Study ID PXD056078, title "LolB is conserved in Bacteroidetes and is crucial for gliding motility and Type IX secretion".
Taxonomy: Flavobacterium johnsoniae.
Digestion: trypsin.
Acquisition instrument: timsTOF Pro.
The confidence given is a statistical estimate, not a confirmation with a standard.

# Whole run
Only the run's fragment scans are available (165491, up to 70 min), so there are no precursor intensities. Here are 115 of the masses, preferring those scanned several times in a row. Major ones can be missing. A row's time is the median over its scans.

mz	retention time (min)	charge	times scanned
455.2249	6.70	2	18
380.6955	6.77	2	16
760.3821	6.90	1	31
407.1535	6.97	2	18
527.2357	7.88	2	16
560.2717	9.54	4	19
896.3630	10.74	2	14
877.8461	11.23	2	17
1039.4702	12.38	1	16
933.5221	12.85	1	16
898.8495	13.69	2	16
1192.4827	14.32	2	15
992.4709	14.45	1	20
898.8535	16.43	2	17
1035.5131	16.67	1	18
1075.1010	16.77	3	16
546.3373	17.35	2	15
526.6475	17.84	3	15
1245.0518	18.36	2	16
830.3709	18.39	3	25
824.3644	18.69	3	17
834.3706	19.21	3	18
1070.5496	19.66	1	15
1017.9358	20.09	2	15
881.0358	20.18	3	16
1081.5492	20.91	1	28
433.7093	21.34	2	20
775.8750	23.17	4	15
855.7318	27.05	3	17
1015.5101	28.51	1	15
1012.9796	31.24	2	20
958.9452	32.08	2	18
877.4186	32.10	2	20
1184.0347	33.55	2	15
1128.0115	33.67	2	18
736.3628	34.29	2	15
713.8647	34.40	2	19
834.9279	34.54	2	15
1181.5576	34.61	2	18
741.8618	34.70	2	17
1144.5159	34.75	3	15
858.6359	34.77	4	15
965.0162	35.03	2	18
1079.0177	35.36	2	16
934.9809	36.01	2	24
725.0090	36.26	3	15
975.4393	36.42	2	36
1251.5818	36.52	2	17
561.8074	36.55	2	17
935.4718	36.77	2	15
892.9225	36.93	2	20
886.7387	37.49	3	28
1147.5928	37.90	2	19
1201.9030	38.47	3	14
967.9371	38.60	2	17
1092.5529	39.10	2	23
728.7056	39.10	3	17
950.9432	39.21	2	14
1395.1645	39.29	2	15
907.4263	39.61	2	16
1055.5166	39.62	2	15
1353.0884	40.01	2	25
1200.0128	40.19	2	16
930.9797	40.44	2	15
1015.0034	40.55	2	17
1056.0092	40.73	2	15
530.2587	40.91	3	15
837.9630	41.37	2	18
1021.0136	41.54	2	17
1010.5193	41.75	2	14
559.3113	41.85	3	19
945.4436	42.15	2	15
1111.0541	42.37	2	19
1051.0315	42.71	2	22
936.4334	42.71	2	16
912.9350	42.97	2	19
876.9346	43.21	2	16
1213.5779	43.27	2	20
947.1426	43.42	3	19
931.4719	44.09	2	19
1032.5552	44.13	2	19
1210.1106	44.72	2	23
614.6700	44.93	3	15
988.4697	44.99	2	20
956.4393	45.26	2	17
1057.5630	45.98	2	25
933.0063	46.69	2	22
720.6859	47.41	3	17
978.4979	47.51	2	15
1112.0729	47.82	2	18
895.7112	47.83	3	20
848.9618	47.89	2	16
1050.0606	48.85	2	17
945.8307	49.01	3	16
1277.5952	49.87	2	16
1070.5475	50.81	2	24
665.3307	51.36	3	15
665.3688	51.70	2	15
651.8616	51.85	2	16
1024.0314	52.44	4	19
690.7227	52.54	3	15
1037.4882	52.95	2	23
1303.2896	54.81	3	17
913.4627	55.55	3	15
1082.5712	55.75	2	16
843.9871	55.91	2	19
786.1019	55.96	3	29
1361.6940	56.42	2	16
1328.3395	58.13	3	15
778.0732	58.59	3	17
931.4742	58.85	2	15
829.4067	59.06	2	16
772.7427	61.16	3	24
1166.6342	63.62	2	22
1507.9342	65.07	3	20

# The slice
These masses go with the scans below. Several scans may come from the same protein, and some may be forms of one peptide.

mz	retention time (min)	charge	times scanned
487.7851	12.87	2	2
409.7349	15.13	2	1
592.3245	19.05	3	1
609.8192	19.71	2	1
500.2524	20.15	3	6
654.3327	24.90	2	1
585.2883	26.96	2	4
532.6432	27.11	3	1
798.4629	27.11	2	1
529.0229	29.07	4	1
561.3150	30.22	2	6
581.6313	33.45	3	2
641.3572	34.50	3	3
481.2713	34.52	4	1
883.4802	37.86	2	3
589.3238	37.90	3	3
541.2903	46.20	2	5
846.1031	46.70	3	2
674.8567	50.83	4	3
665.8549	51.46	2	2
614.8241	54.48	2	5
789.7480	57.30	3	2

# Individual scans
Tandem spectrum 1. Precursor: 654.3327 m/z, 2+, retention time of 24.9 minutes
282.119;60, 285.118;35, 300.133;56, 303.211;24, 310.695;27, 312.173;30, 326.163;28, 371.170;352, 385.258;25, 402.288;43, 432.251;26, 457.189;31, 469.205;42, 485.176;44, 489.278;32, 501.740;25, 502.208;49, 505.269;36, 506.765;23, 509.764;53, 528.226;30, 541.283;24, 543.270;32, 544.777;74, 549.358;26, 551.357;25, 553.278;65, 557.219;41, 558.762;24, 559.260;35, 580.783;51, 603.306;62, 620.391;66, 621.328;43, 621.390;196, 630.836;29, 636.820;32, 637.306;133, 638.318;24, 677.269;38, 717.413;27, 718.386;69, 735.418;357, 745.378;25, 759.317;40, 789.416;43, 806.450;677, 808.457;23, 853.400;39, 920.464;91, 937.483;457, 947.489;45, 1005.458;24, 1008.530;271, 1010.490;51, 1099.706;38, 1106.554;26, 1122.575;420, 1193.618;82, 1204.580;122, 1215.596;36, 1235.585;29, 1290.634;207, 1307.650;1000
Explained peaks:
ion	m/z
y2	303.211
y3	402.288
y4	549.358
y5	620.391
y6	735.418
y7	806.450
y8	937.483
y9	1008.530
y10	1122.575
y11	1193.618
b3	300.133
b4	371.170
b5	502.208
b8	759.317
b10	1005.458
y3-NH3	385.258
y6-H2O	717.413
y6-NH3	718.386
y7-NH3	789.416
y8-NH3	920.464
y10-NH3^2+	553.278
b3-H2O	282.119
b5-NH3	485.176
b11-NH3^2+	558.762
Potential peptides: {"NANAMADAFVKR": 0.99}

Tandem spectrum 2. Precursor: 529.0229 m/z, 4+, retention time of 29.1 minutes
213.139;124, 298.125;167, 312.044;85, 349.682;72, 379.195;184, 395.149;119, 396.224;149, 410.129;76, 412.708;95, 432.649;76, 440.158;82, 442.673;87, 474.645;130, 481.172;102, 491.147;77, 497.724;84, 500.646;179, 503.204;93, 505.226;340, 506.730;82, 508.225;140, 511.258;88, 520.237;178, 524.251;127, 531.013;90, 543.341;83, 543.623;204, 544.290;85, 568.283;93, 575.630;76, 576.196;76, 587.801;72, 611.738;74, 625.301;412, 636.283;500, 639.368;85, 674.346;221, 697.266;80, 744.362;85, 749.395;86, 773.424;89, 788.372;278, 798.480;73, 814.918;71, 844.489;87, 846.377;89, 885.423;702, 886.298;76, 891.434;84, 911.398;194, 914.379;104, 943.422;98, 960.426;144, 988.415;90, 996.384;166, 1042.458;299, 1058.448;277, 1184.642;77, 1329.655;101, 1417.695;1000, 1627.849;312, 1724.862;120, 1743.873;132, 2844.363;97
Explained peaks:
ion	m/z
y6	674.346
y7	773.424
y12	1417.695
b15	1627.849
y15-H2O	1724.862
Potential peptides: {"GLLSDPIPHC[Carbamidomethyl]HIVSTTTHK": 0.60, "another sequence or form": 0.40}

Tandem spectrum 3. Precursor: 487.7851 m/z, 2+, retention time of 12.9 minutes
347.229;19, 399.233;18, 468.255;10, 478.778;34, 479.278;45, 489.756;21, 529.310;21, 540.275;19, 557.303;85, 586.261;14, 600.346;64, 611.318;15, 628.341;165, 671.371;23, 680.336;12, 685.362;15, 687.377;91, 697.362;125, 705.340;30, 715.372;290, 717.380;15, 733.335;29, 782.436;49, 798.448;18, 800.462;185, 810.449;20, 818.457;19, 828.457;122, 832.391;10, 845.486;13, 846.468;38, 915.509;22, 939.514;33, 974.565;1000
Explained peaks:
ion	m/z
y3	347.229
y8	818.457
b3	399.233
b5	557.303
b6	628.341
b7	715.372
b8	828.457
b4-H2O	468.255
b5-NH3	540.275
b6-NH3	611.318
b7-H2O	697.362
b8-H2O	810.449
a5	529.310
a6	600.346
a7	687.377
a8	800.462
precursor-H2O^2+	478.778
precursor	974.565
Potential peptides: {"RIESAASLK": 0.99}

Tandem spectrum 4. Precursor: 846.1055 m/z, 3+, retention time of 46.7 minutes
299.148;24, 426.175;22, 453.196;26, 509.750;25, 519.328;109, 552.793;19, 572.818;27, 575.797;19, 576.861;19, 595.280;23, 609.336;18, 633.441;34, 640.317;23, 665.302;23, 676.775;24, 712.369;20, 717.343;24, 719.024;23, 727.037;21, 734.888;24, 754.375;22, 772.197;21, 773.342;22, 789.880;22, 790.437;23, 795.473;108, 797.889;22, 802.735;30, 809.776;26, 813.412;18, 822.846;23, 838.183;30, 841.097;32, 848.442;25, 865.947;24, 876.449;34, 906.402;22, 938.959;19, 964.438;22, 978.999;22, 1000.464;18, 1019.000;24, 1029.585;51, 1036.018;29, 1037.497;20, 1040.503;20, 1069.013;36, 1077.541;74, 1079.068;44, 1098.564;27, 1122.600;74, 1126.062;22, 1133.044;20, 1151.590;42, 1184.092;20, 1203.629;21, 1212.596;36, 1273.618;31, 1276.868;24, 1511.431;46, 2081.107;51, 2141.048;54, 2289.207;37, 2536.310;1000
Explained peaks:
ion	m/z
y4	519.328
y6	795.473
y8	1029.585
y18^2+	1077.541
b10	1037.497
b11^2+	575.797
b14^2+	754.375
b15^2+	797.889
y18-NH3^2+	1069.013
precursor	2536.310
Potential peptides: {"IGVISNSHDNIIEDSFYIPFKK": 0.90}

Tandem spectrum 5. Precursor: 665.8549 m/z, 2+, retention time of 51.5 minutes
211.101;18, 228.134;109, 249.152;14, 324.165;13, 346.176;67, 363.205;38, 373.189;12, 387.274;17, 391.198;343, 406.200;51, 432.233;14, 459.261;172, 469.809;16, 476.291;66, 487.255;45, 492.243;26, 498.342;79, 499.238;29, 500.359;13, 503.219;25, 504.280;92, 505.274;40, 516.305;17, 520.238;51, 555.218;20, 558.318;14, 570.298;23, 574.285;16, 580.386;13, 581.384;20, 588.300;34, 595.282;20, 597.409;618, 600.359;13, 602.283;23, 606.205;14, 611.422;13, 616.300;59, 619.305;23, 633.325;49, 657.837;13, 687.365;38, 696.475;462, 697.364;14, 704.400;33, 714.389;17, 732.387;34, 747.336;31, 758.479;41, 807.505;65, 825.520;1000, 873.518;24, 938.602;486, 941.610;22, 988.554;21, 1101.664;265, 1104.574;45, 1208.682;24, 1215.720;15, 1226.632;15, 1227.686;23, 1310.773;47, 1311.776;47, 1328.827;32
Explained peaks:
ion	m/z
y4	498.342
y5	611.422
y6	758.479
y7	873.518
y8	988.554
b2	228.134
Potential peptides: {"NIDDDFLPLIR": 0.90}
Probable co-eluting peptide: LNYIEVPLLVR/2 at m/z 664.90, with y3 387.274, b3 391.198, b4 504.280, y5 597.409, b5 633.325, y6 696.475, b6 732.387, y7 825.520, y8 938.602, y9 1101.664

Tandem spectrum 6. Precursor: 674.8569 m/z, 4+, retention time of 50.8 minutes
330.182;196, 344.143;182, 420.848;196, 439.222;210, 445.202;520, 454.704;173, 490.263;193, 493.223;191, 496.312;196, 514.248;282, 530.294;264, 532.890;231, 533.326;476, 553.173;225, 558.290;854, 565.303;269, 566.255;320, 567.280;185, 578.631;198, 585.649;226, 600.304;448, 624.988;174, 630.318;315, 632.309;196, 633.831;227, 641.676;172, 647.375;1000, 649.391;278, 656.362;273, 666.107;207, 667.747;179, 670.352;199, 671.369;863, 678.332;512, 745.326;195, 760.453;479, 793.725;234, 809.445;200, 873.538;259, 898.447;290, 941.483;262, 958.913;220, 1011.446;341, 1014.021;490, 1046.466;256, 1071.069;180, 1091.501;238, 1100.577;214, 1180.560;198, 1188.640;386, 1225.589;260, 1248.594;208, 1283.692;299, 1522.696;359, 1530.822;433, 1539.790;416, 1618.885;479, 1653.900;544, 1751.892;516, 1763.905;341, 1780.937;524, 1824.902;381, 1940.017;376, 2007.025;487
Explained peaks:
ion	m/z
y5	533.326
y6	647.375
y7	760.453
y8	873.538
y14	1530.822
y15^2+	809.445
y16	1780.937
y17^2+	941.483
b3	330.182
b4	445.202
b5	558.290
b6	671.369
y16-NH3	1763.905
b9-H2O	898.447
a5	530.294
precursor-H2O^4+	670.352
IDD internal	344.143
Potential peptides: {"SNKDLISGTYSDAKIDDILNSVLSK": 0.99}

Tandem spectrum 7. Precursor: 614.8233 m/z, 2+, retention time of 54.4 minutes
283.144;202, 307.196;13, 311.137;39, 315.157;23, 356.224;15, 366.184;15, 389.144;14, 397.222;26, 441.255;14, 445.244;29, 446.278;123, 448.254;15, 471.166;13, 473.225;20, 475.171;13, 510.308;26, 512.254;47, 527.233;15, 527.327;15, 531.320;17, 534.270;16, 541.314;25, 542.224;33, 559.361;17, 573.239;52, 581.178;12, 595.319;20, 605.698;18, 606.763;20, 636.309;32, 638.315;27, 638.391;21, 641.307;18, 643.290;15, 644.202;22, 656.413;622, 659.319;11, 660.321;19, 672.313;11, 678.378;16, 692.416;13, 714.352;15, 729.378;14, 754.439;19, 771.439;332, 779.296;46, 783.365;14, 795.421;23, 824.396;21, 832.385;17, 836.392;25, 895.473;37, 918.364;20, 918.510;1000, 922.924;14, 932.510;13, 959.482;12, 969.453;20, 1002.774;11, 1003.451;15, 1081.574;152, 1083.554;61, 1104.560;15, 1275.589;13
Explained peaks:
ion	m/z
y3	446.278
y4	559.361
y5	656.413
y6	771.439
y7	918.510
y8	1081.574
b2	311.137
b4	573.239
b6	783.365
b7	969.453
a2	283.144
PIW internal	397.222
PIWL internal	510.308
DPIW internal	512.254
Potential peptides: {"FYFDPIWLK": 0.99}

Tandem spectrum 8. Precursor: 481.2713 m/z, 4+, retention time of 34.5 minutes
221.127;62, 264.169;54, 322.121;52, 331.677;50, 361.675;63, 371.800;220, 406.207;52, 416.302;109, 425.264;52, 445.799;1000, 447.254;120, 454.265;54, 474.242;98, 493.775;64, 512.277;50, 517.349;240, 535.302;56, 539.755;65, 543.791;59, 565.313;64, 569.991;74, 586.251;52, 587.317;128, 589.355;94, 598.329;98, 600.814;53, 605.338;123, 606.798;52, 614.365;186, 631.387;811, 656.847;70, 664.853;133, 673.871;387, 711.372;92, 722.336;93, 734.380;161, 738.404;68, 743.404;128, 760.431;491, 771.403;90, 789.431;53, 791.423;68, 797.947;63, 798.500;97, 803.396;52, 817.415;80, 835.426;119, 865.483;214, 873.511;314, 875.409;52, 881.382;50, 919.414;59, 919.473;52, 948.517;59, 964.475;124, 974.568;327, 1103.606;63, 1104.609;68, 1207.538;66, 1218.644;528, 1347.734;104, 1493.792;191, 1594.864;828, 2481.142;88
Explained peaks:
ion	m/z
y3	416.302
y4	517.349
y5	631.387
y6	760.431
y7	873.511
y8	974.568
y9	1103.606
y10	1218.644
y11^2+	673.871
y12	1493.792
y13	1594.864
y14^3+	569.991
b8	948.517
y5-NH3	614.365
y6-NH3	743.404
y9-NH3^2+	543.791
y10-H2O^2+	600.814
y11-H2O^2+	664.853
y12-H2O^2+	738.404
y13-NH3^2+	789.431
b15-H2O^2+	865.483
y9 13C	1104.609
Potential peptides: {"ITITFKDETLENTIKR": 0.99}

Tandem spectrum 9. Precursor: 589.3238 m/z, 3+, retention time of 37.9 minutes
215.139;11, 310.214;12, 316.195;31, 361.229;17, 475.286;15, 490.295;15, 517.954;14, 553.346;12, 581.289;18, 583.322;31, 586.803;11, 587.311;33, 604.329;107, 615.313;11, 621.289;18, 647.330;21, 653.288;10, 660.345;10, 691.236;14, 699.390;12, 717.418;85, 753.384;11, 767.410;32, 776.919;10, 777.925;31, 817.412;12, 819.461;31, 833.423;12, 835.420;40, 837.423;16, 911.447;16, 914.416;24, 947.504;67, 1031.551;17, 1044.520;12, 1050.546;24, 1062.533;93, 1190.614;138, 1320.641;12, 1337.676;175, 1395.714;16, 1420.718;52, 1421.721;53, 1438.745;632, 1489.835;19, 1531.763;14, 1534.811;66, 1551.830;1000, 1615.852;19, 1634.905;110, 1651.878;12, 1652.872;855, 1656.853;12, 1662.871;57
Relative to scan 8, the neutral mass is about 156.11 Da lighter. Moved by the same mass: scan 8's y5 to 475.286 (y4 here), y6 to 604.329 (y5 here), y7 to 717.418 (y6 here), y9 to 947.504 (y8 here), y10 to 1062.533 (y9 here).
Explained peaks:
ion	m/z
y4	475.286
y5	604.329
y6	717.418
y8	947.504
y9	1062.533
y10	1190.614
y12	1438.745
y13	1551.830
y14	1652.872
b2	215.139
b7	819.461
y5-NH3	587.311
y9-H2O	1044.520
y11-H2O^2+	660.345
y12-H2O	1420.718
y12-NH3	1421.721
y13-NH3	1534.811
y13-H2O^2+	767.410
b3-H2O	310.214
b9-H2O	1031.551
precursor-H2O^3+	583.322
Potential peptides: {"ITITFKDETLENTIK": 0.99}

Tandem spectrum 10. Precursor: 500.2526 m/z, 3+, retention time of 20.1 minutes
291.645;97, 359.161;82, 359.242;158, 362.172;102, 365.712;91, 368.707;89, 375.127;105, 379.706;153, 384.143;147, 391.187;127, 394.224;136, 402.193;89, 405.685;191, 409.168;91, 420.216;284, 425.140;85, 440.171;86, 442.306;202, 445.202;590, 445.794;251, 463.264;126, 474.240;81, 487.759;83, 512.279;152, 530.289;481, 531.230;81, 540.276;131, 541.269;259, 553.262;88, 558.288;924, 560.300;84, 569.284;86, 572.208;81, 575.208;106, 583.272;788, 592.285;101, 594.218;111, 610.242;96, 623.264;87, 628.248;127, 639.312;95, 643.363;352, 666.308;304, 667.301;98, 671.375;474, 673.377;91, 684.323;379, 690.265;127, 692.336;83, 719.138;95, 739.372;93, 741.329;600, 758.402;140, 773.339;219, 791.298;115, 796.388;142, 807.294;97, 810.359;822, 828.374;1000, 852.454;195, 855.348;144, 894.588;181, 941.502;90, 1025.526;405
Against scan 6, this peptide measures about 1197.66 Da lighter. The peaks in common include that scan's b4, b5 and b6. Moved by the same mass: scan 6's y16 to 583.272 (y5 here).
Explained peaks:
ion	m/z
y4	420.216
y5	583.272
y6	684.323
y7	741.329
y8	828.374
b4	445.202
b5	558.288
b6	671.375
b7	758.402
b7^2+	379.706
b10^2+	540.276
y4-H2O	402.193
y6-H2O	666.308
y6-NH3	667.301
y7-H2O^2+	362.172
y8-H2O	810.359
y8-H2O^2+	405.685
b5-NH3	541.269
Potential peptides: {"SNKDLISGTYSDAK": 0.99}

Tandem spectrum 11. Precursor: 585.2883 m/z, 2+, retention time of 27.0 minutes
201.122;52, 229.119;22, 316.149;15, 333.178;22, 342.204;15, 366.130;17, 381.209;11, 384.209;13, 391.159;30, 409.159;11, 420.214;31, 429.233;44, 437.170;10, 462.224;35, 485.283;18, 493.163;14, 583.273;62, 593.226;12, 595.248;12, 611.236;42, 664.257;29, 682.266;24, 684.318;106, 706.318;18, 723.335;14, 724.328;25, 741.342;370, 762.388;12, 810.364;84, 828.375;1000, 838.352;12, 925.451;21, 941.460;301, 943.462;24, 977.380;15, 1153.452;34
Against scan 10, this peptide measures about 329.17 Da lighter. The peaks in common include scan 10's y4, y5, y6, y7 and y8. Shifted by that mass: that scan's b5 to 229.119 (b2 here), b6 to 342.204 (b3 here), b7 to 429.233 (b4 here).
Explained peaks:
ion	m/z
y3	333.178
y4	420.214
y5	583.273
y6	684.318
y7	741.342
y8	828.375
y9	941.460
b2	229.119
b3	342.204
b4	429.233
y3-NH3	316.149
y7-H2O	723.335
y8-H2O	810.364
y9-H2O^2+	462.224
a2	201.122
YSD internal	366.130
YSDA internal	437.170
Potential peptides: {"DLISGTYSDAK": 0.99}

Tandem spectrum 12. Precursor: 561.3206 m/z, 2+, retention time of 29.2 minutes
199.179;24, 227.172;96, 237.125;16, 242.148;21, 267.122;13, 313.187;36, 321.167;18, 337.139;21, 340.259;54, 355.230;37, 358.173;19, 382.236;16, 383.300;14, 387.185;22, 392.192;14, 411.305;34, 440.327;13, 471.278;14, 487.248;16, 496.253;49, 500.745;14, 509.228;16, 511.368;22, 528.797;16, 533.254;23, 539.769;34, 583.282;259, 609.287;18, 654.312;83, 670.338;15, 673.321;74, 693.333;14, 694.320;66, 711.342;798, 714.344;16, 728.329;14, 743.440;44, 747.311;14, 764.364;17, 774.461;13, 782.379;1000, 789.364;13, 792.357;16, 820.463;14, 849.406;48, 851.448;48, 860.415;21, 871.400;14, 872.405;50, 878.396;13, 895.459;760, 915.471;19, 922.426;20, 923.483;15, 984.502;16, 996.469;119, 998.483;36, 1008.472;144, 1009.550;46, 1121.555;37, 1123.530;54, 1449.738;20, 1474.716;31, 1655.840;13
Explained peaks:
ion	m/z
y4	496.253
y5	583.282
y6	654.312
y7	711.342
y8	782.379
y9	895.459
b2	227.172
b3	340.259
y7-H2O	693.333
y7-NH3	694.320
y8-H2O	764.364
a2	199.179
IAG internal	242.148
IAGA internal	313.187
Potential peptides: {"LIIAGASAYSR": 0.99}

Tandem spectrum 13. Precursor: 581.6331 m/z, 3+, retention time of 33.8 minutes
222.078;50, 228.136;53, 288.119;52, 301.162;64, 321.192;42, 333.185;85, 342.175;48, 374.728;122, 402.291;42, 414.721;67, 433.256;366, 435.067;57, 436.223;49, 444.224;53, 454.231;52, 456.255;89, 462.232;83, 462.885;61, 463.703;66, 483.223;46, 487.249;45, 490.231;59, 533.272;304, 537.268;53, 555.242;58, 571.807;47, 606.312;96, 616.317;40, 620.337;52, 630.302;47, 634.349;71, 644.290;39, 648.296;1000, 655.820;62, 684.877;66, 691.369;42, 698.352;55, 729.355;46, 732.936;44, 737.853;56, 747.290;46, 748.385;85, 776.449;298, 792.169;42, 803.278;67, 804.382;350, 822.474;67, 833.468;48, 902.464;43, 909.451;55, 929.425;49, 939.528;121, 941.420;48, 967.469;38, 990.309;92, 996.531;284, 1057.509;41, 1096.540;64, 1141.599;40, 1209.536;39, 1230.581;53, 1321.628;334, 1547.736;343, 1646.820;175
Explained peaks:
ion	m/z
y3	333.185
y4	462.232
y5	533.272
y6	648.296
y8	804.382
y12^2+	655.820
b3	433.256
b6	776.449
b8	996.531
y4-H2O	444.224
y7-H2O	729.355
ETG internal	288.119
Potential peptides: {"LYRPVFYGVDAETGR": 0.99}

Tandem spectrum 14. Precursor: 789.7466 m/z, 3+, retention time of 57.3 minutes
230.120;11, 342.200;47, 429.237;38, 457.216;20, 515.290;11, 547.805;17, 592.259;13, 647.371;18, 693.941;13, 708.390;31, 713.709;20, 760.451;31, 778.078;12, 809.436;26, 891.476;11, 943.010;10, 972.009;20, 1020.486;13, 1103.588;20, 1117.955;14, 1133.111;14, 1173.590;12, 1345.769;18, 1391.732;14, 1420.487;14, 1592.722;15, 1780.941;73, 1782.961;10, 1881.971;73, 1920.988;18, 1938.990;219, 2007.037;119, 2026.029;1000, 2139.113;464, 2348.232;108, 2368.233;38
Relative to scan 6, this peptide measures about 329.18 Da lighter. Recurring here: that scan's y6, y7, y15^2+ and y16.
Explained peaks:
ion	m/z
y6	647.371
y7	760.451
y10	1103.588
y15^2+	809.436
y16	1780.941
y17	1881.971
y18	1938.990
y19	2026.029
y20	2139.113
y20^3+	713.709
b3	342.200
b4	429.237
y18-H2O	1920.988
Potential peptides: {"DLISGTYSDAKIDDILNSVLSK": 0.90}

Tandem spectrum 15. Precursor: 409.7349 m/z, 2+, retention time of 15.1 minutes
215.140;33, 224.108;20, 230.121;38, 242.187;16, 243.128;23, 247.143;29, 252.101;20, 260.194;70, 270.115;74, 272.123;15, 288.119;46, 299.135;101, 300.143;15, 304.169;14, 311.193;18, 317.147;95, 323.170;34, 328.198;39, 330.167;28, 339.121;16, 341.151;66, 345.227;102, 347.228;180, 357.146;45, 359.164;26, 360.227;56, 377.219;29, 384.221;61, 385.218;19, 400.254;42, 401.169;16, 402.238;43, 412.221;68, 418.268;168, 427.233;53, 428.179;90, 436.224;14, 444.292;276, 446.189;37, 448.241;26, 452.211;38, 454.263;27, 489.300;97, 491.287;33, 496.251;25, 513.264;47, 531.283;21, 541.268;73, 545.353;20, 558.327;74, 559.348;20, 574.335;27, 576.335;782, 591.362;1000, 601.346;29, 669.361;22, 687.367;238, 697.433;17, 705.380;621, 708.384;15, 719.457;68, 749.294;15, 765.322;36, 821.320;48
Explained peaks:
ion	m/z
y2	260.194
y3	347.228
y4	418.268
y5	489.300
y6	576.335
y7	705.380
b3	330.167
y2-H2O	242.187
y4-H2O	400.254
y6-H2O	558.327
y7-H2O	687.367
b6-H2O	541.268
a2	215.140
ESA internal	288.119
SAAS internal	317.147
Potential peptides: {"IESAASLK": 0.99}

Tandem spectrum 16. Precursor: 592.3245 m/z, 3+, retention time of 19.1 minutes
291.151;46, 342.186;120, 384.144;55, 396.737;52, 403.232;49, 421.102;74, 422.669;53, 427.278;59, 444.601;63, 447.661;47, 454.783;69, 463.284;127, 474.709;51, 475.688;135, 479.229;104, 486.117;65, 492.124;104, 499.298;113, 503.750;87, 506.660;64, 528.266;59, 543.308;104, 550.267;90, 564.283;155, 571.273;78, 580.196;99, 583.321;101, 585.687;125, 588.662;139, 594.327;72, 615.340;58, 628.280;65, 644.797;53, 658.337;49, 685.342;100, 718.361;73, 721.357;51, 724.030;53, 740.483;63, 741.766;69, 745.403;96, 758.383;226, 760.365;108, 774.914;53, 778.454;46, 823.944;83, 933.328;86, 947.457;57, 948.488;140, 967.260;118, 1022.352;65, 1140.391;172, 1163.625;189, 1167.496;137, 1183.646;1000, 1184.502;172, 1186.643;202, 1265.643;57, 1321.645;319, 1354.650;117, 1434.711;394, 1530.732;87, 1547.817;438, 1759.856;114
Explained peaks: no assignments
Potential peptides: unidentified

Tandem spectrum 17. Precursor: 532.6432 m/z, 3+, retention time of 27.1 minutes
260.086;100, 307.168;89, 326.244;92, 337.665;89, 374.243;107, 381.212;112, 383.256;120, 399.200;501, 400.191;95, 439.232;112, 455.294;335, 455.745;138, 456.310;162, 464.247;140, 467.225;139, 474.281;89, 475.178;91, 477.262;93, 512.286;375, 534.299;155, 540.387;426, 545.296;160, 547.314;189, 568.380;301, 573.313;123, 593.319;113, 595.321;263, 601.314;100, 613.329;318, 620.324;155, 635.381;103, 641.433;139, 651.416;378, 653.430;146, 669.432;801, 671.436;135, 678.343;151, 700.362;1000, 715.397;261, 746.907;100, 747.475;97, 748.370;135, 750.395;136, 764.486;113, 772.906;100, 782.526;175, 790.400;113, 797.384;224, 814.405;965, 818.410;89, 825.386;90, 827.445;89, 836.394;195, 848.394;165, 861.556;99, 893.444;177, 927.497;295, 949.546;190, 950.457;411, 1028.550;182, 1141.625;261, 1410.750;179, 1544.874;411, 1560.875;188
Explained peaks:
ion	m/z
y3	399.200
y4	512.286
y5	613.329
y5^2+	307.168
y6	700.362
y7	814.405
y8	927.497
y8^2+	464.247
y9	1028.550
y10	1141.625
b4	455.294
b5	568.380
b6	669.432
b7	782.526
y5-H2O	595.321
y7-NH3	797.384
b6-H2O	651.416
b10-NH3^2+	534.299
a5	540.387
a6	641.433
VIL internal	326.244
STIH internal	439.232
TIHD internal	467.225
Potential peptides: {"NKVILTLNSTIHDK": 0.99}

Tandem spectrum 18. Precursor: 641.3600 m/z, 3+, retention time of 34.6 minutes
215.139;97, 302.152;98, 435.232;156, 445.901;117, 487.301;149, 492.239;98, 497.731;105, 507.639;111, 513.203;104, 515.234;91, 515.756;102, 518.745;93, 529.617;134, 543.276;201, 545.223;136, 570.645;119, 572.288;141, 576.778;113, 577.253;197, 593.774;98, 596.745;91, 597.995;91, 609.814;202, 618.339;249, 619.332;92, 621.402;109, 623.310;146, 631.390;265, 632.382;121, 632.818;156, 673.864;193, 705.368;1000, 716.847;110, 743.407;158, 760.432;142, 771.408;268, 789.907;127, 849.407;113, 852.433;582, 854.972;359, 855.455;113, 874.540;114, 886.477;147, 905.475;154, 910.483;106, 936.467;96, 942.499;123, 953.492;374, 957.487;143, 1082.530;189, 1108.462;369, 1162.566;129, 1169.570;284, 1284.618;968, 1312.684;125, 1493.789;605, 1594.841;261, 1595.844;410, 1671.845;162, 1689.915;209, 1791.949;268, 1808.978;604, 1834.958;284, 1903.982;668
Same neutral mass as scan 8, at another charge and at about the same time. Recurring here: scan 8's y5, y6, y11^2+, y12 and y13.
Explained peaks:
ion	m/z
y5	631.390
y6	760.432
y10^2+	609.814
y11^2+	673.864
y12	1493.789
y13	1594.841
y15	1808.978
b2	215.139
y6-NH3	743.407
y14-H2O	1689.915
y15-NH3	1791.949
y13 13C	1595.844
Potential peptides: {"ITITFKDETLENTIKR": 0.99}
Probable co-eluting peptide: LSETFSMAVAAR/2 at m/z 641.83, with y5 487.301, y6 618.339, y7 705.368, y8 852.433, y9 953.492, y10 1082.530

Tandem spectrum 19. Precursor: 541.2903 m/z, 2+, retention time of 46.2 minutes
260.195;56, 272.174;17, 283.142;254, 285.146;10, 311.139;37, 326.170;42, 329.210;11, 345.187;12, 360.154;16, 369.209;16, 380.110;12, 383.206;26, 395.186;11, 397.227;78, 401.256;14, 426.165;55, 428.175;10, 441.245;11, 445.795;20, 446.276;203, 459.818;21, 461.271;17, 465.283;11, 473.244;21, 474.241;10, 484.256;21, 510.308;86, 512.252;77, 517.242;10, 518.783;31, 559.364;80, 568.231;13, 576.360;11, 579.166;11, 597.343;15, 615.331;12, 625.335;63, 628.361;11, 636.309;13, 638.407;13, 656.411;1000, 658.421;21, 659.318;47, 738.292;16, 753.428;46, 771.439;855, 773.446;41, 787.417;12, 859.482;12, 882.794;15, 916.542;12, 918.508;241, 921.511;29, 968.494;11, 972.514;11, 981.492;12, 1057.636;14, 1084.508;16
Against scan 7, the neutral mass is about 147.07 Da lighter. Recurring here: scan 7's y3, y4, y5, y6 and y7. Moved by the same mass: scan 7's b4 to 426.165 (b3 here), b6 to 636.309 (b5 here).
Explained peaks:
ion	m/z
y2	260.195
y3	446.276
y4	559.364
y5	656.411
y6	771.439
y7	918.508
b2	311.139
b3	426.165
b5	636.309
y6-H2O	753.428
a2	283.142
DPI internal	326.170
FDP internal	360.154
PIWL internal	510.308
DPIW internal	512.252
Potential peptides: {"YFDPIWLK": 0.99}

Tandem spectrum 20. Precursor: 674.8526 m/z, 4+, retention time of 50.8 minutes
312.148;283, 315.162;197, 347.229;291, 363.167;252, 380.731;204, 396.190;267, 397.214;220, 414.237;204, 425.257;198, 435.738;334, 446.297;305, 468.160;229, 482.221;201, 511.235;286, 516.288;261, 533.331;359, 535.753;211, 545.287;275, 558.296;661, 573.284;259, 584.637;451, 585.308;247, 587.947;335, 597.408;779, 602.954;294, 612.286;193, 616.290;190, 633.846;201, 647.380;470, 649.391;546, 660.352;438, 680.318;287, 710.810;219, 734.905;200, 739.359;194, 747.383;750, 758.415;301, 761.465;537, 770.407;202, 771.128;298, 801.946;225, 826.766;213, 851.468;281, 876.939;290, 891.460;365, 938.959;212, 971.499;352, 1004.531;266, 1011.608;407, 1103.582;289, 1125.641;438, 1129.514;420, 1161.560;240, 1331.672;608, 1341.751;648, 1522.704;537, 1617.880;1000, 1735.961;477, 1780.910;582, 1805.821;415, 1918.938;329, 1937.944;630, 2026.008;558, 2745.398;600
Same precursor as scan 6 and at about the same time. The peaks in common include that scan's b5, y5, y6 and y16.
Explained peaks:
ion	m/z
y3	347.229
y4	446.297
y5	533.331
y6	647.380
y7^2+	380.731
y10	1103.582
y15	1617.880
y16	1780.910
y19	2026.008
b5	558.296
b7	758.415
y19-H2O^2+	1004.531
b17-H2O	1805.821
b18-H2O	1918.938
LNSV internal	414.237
Potential peptides: {"SNKDLISGTYSDAKIDDILNSVLSK": 0.90}

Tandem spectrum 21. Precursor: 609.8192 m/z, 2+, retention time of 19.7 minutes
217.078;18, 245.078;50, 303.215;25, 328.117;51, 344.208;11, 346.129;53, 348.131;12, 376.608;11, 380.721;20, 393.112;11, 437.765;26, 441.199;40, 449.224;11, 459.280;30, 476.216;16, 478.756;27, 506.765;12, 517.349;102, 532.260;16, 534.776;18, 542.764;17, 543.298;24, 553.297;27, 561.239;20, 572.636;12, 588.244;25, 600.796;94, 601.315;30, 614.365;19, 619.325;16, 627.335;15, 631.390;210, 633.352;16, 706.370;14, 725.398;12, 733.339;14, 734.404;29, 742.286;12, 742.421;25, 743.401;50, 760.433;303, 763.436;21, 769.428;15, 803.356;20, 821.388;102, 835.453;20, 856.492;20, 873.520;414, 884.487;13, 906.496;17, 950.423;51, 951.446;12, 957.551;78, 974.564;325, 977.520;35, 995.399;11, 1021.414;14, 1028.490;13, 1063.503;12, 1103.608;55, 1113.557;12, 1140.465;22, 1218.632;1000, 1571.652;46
Against scan 8, this peptide measures about 703.43 Da lighter. Shared peaks include that scan's y4, y5, y6, y7, y8 and y9. Shifted by that mass: scan 8's b8 to 245.078 (b2 here).
Explained peaks:
ion	m/z
y2	303.215
y4	517.349
y5	631.390
y6	760.433
y6^2+	380.721
y7	873.520
y8	974.564
y9	1103.608
b2	245.078
b3	346.129
y5-NH3	614.365
y6-H2O	742.421
y6-NH3	743.401
y7-NH3	856.492
y8-NH3	957.551
y9-H2O^2+	543.298
b3-H2O	328.117
b4-H2O	441.199
precursor-NH3^2+	601.315
precursor	1218.632
Potential peptides: {"DETLENTIKR": 0.99}

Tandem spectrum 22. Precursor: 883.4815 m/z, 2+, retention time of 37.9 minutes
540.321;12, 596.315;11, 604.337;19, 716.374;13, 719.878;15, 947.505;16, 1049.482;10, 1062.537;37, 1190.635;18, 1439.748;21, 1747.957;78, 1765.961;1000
Same neutral mass as scan 9, at another charge and at about the same time. Recurring here: scan 9's y5, y8, y9 and y10.
Explained peaks:
ion	m/z
y5	604.337
y8	947.505
y9	1062.537
y10	1190.635
y12^2+	719.878
precursor	1765.961
Potential peptides: {"ITITFKDETLENTIK": 0.90}

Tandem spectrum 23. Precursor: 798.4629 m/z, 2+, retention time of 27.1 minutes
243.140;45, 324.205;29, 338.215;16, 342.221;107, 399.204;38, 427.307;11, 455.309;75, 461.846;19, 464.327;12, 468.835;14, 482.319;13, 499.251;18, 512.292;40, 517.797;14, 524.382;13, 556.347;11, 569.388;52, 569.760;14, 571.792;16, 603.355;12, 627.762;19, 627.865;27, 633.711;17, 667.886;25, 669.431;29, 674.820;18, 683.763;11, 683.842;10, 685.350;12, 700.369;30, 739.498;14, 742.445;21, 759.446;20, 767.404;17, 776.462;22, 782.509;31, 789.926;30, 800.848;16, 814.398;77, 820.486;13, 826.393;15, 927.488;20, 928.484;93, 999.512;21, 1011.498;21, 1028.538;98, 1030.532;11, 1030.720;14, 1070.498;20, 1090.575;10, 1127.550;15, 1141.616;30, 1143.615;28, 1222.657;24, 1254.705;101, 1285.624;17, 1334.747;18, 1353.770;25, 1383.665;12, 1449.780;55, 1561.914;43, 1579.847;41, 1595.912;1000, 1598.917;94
Same neutral mass as scan 17, at another charge and at about the same time. Shared peaks include scan 17's b7, y3, y4, y6, y7, y8, y9 and y10.
Explained peaks:
ion	m/z
y3	399.204
y4	512.292
y6	700.369
y7	814.398
y8	927.488
y9	1028.538
y10	1141.616
y11	1254.705
y11^2+	627.865
y12	1353.770
b6	669.431
b7	782.509
b12^2+	667.886
b13	1449.780
y9-NH3	1011.498
b3-H2O	324.205
precursor	1595.912
Potential peptides: {"NKVILTLNSTIHDK": 0.99}

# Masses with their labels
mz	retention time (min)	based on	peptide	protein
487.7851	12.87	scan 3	RIESAASLK	TonB-dependent receptor, plug (A5FJZ8)
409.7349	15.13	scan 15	IESAASLK	TonB-dependent receptor, plug (A5FJZ8)
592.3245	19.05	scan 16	unassigned	-
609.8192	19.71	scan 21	DETLENTIKR	TonB-dependent receptor, plug (A5FJZ8)
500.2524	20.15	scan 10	SNKDLISGTYSDAK	TonB-dependent receptor, plug (A5FJZ8)
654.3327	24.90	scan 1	NANAMADAFVKR	glyA
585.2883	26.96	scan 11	DLISGTYSDAK	TonB-dependent receptor, plug (A5FJZ8)
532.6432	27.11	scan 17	NKVILTLNSTIHDK	TonB-dependent receptor, plug (A5FJZ8)
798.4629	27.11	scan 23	NKVILTLNSTIHDK	TonB-dependent receptor, plug (A5FJZ8)
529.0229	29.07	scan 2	GLLSDPIPHC[Carbamidomethyl]HIVSTTTHK (uncertain)	glyA, if the peptide is right
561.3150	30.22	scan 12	LIIAGASAYSR	glyA
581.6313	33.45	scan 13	LYRPVFYGVDAETGR	glyA
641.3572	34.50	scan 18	ITITFKDETLENTIKR	TonB-dependent receptor, plug (A5FJZ8)
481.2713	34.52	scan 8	ITITFKDETLENTIKR	TonB-dependent receptor, plug (A5FJZ8)
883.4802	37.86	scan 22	ITITFKDETLENTIK	TonB-dependent receptor, plug (A5FJZ8)
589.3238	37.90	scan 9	ITITFKDETLENTIK	TonB-dependent receptor, plug (A5FJZ8)
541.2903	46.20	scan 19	YFDPIWLK	TonB-dependent receptor, plug (A5FJZ8)
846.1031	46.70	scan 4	IGVISNSHDNIIEDSFYIPFKK	Multimeric flavodoxin WrbA (A0A1M6Q7A5)
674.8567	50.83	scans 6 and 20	SNKDLISGTYSDAKIDDILNSVLSK	TonB-dependent receptor, plug (A5FJZ8)
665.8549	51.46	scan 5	NIDDDFLPLIR	Multimeric flavodoxin WrbA (A0A1M6Q7A5)
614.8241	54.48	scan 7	FYFDPIWLK	TonB-dependent receptor, plug (A5FJZ8)
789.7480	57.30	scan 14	DLISGTYSDAKIDDILNSVLSK	TonB-dependent receptor, plug (A5FJZ8)

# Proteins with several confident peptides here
- Scans 1, 12 and 13: 3 peptides of Serine hydroxymethyltransferase (glyA, A5FEF4). These scans cover residues 131-145, 162-172 and 300-311 of its 424 residues. Scan 2 may belong here too.
- Scans 3, 6, 7, 8, 9, 10, 11, 14, 15, 17, 18, 19, 20, 21, 22 and 23: 12 peptides of TonB-dependent receptor, plug (Fjoh_1438, A5FJZ8). These scans cover residues 26-83 and 93-106 of its 928 residues.
- Scans 4 and 5: 2 peptides of Multimeric flavodoxin WrbA (SAMN05444388_101760, A0A1M6Q7A5). These scans cover residues 50-60 and 110-131 of its 162 residues.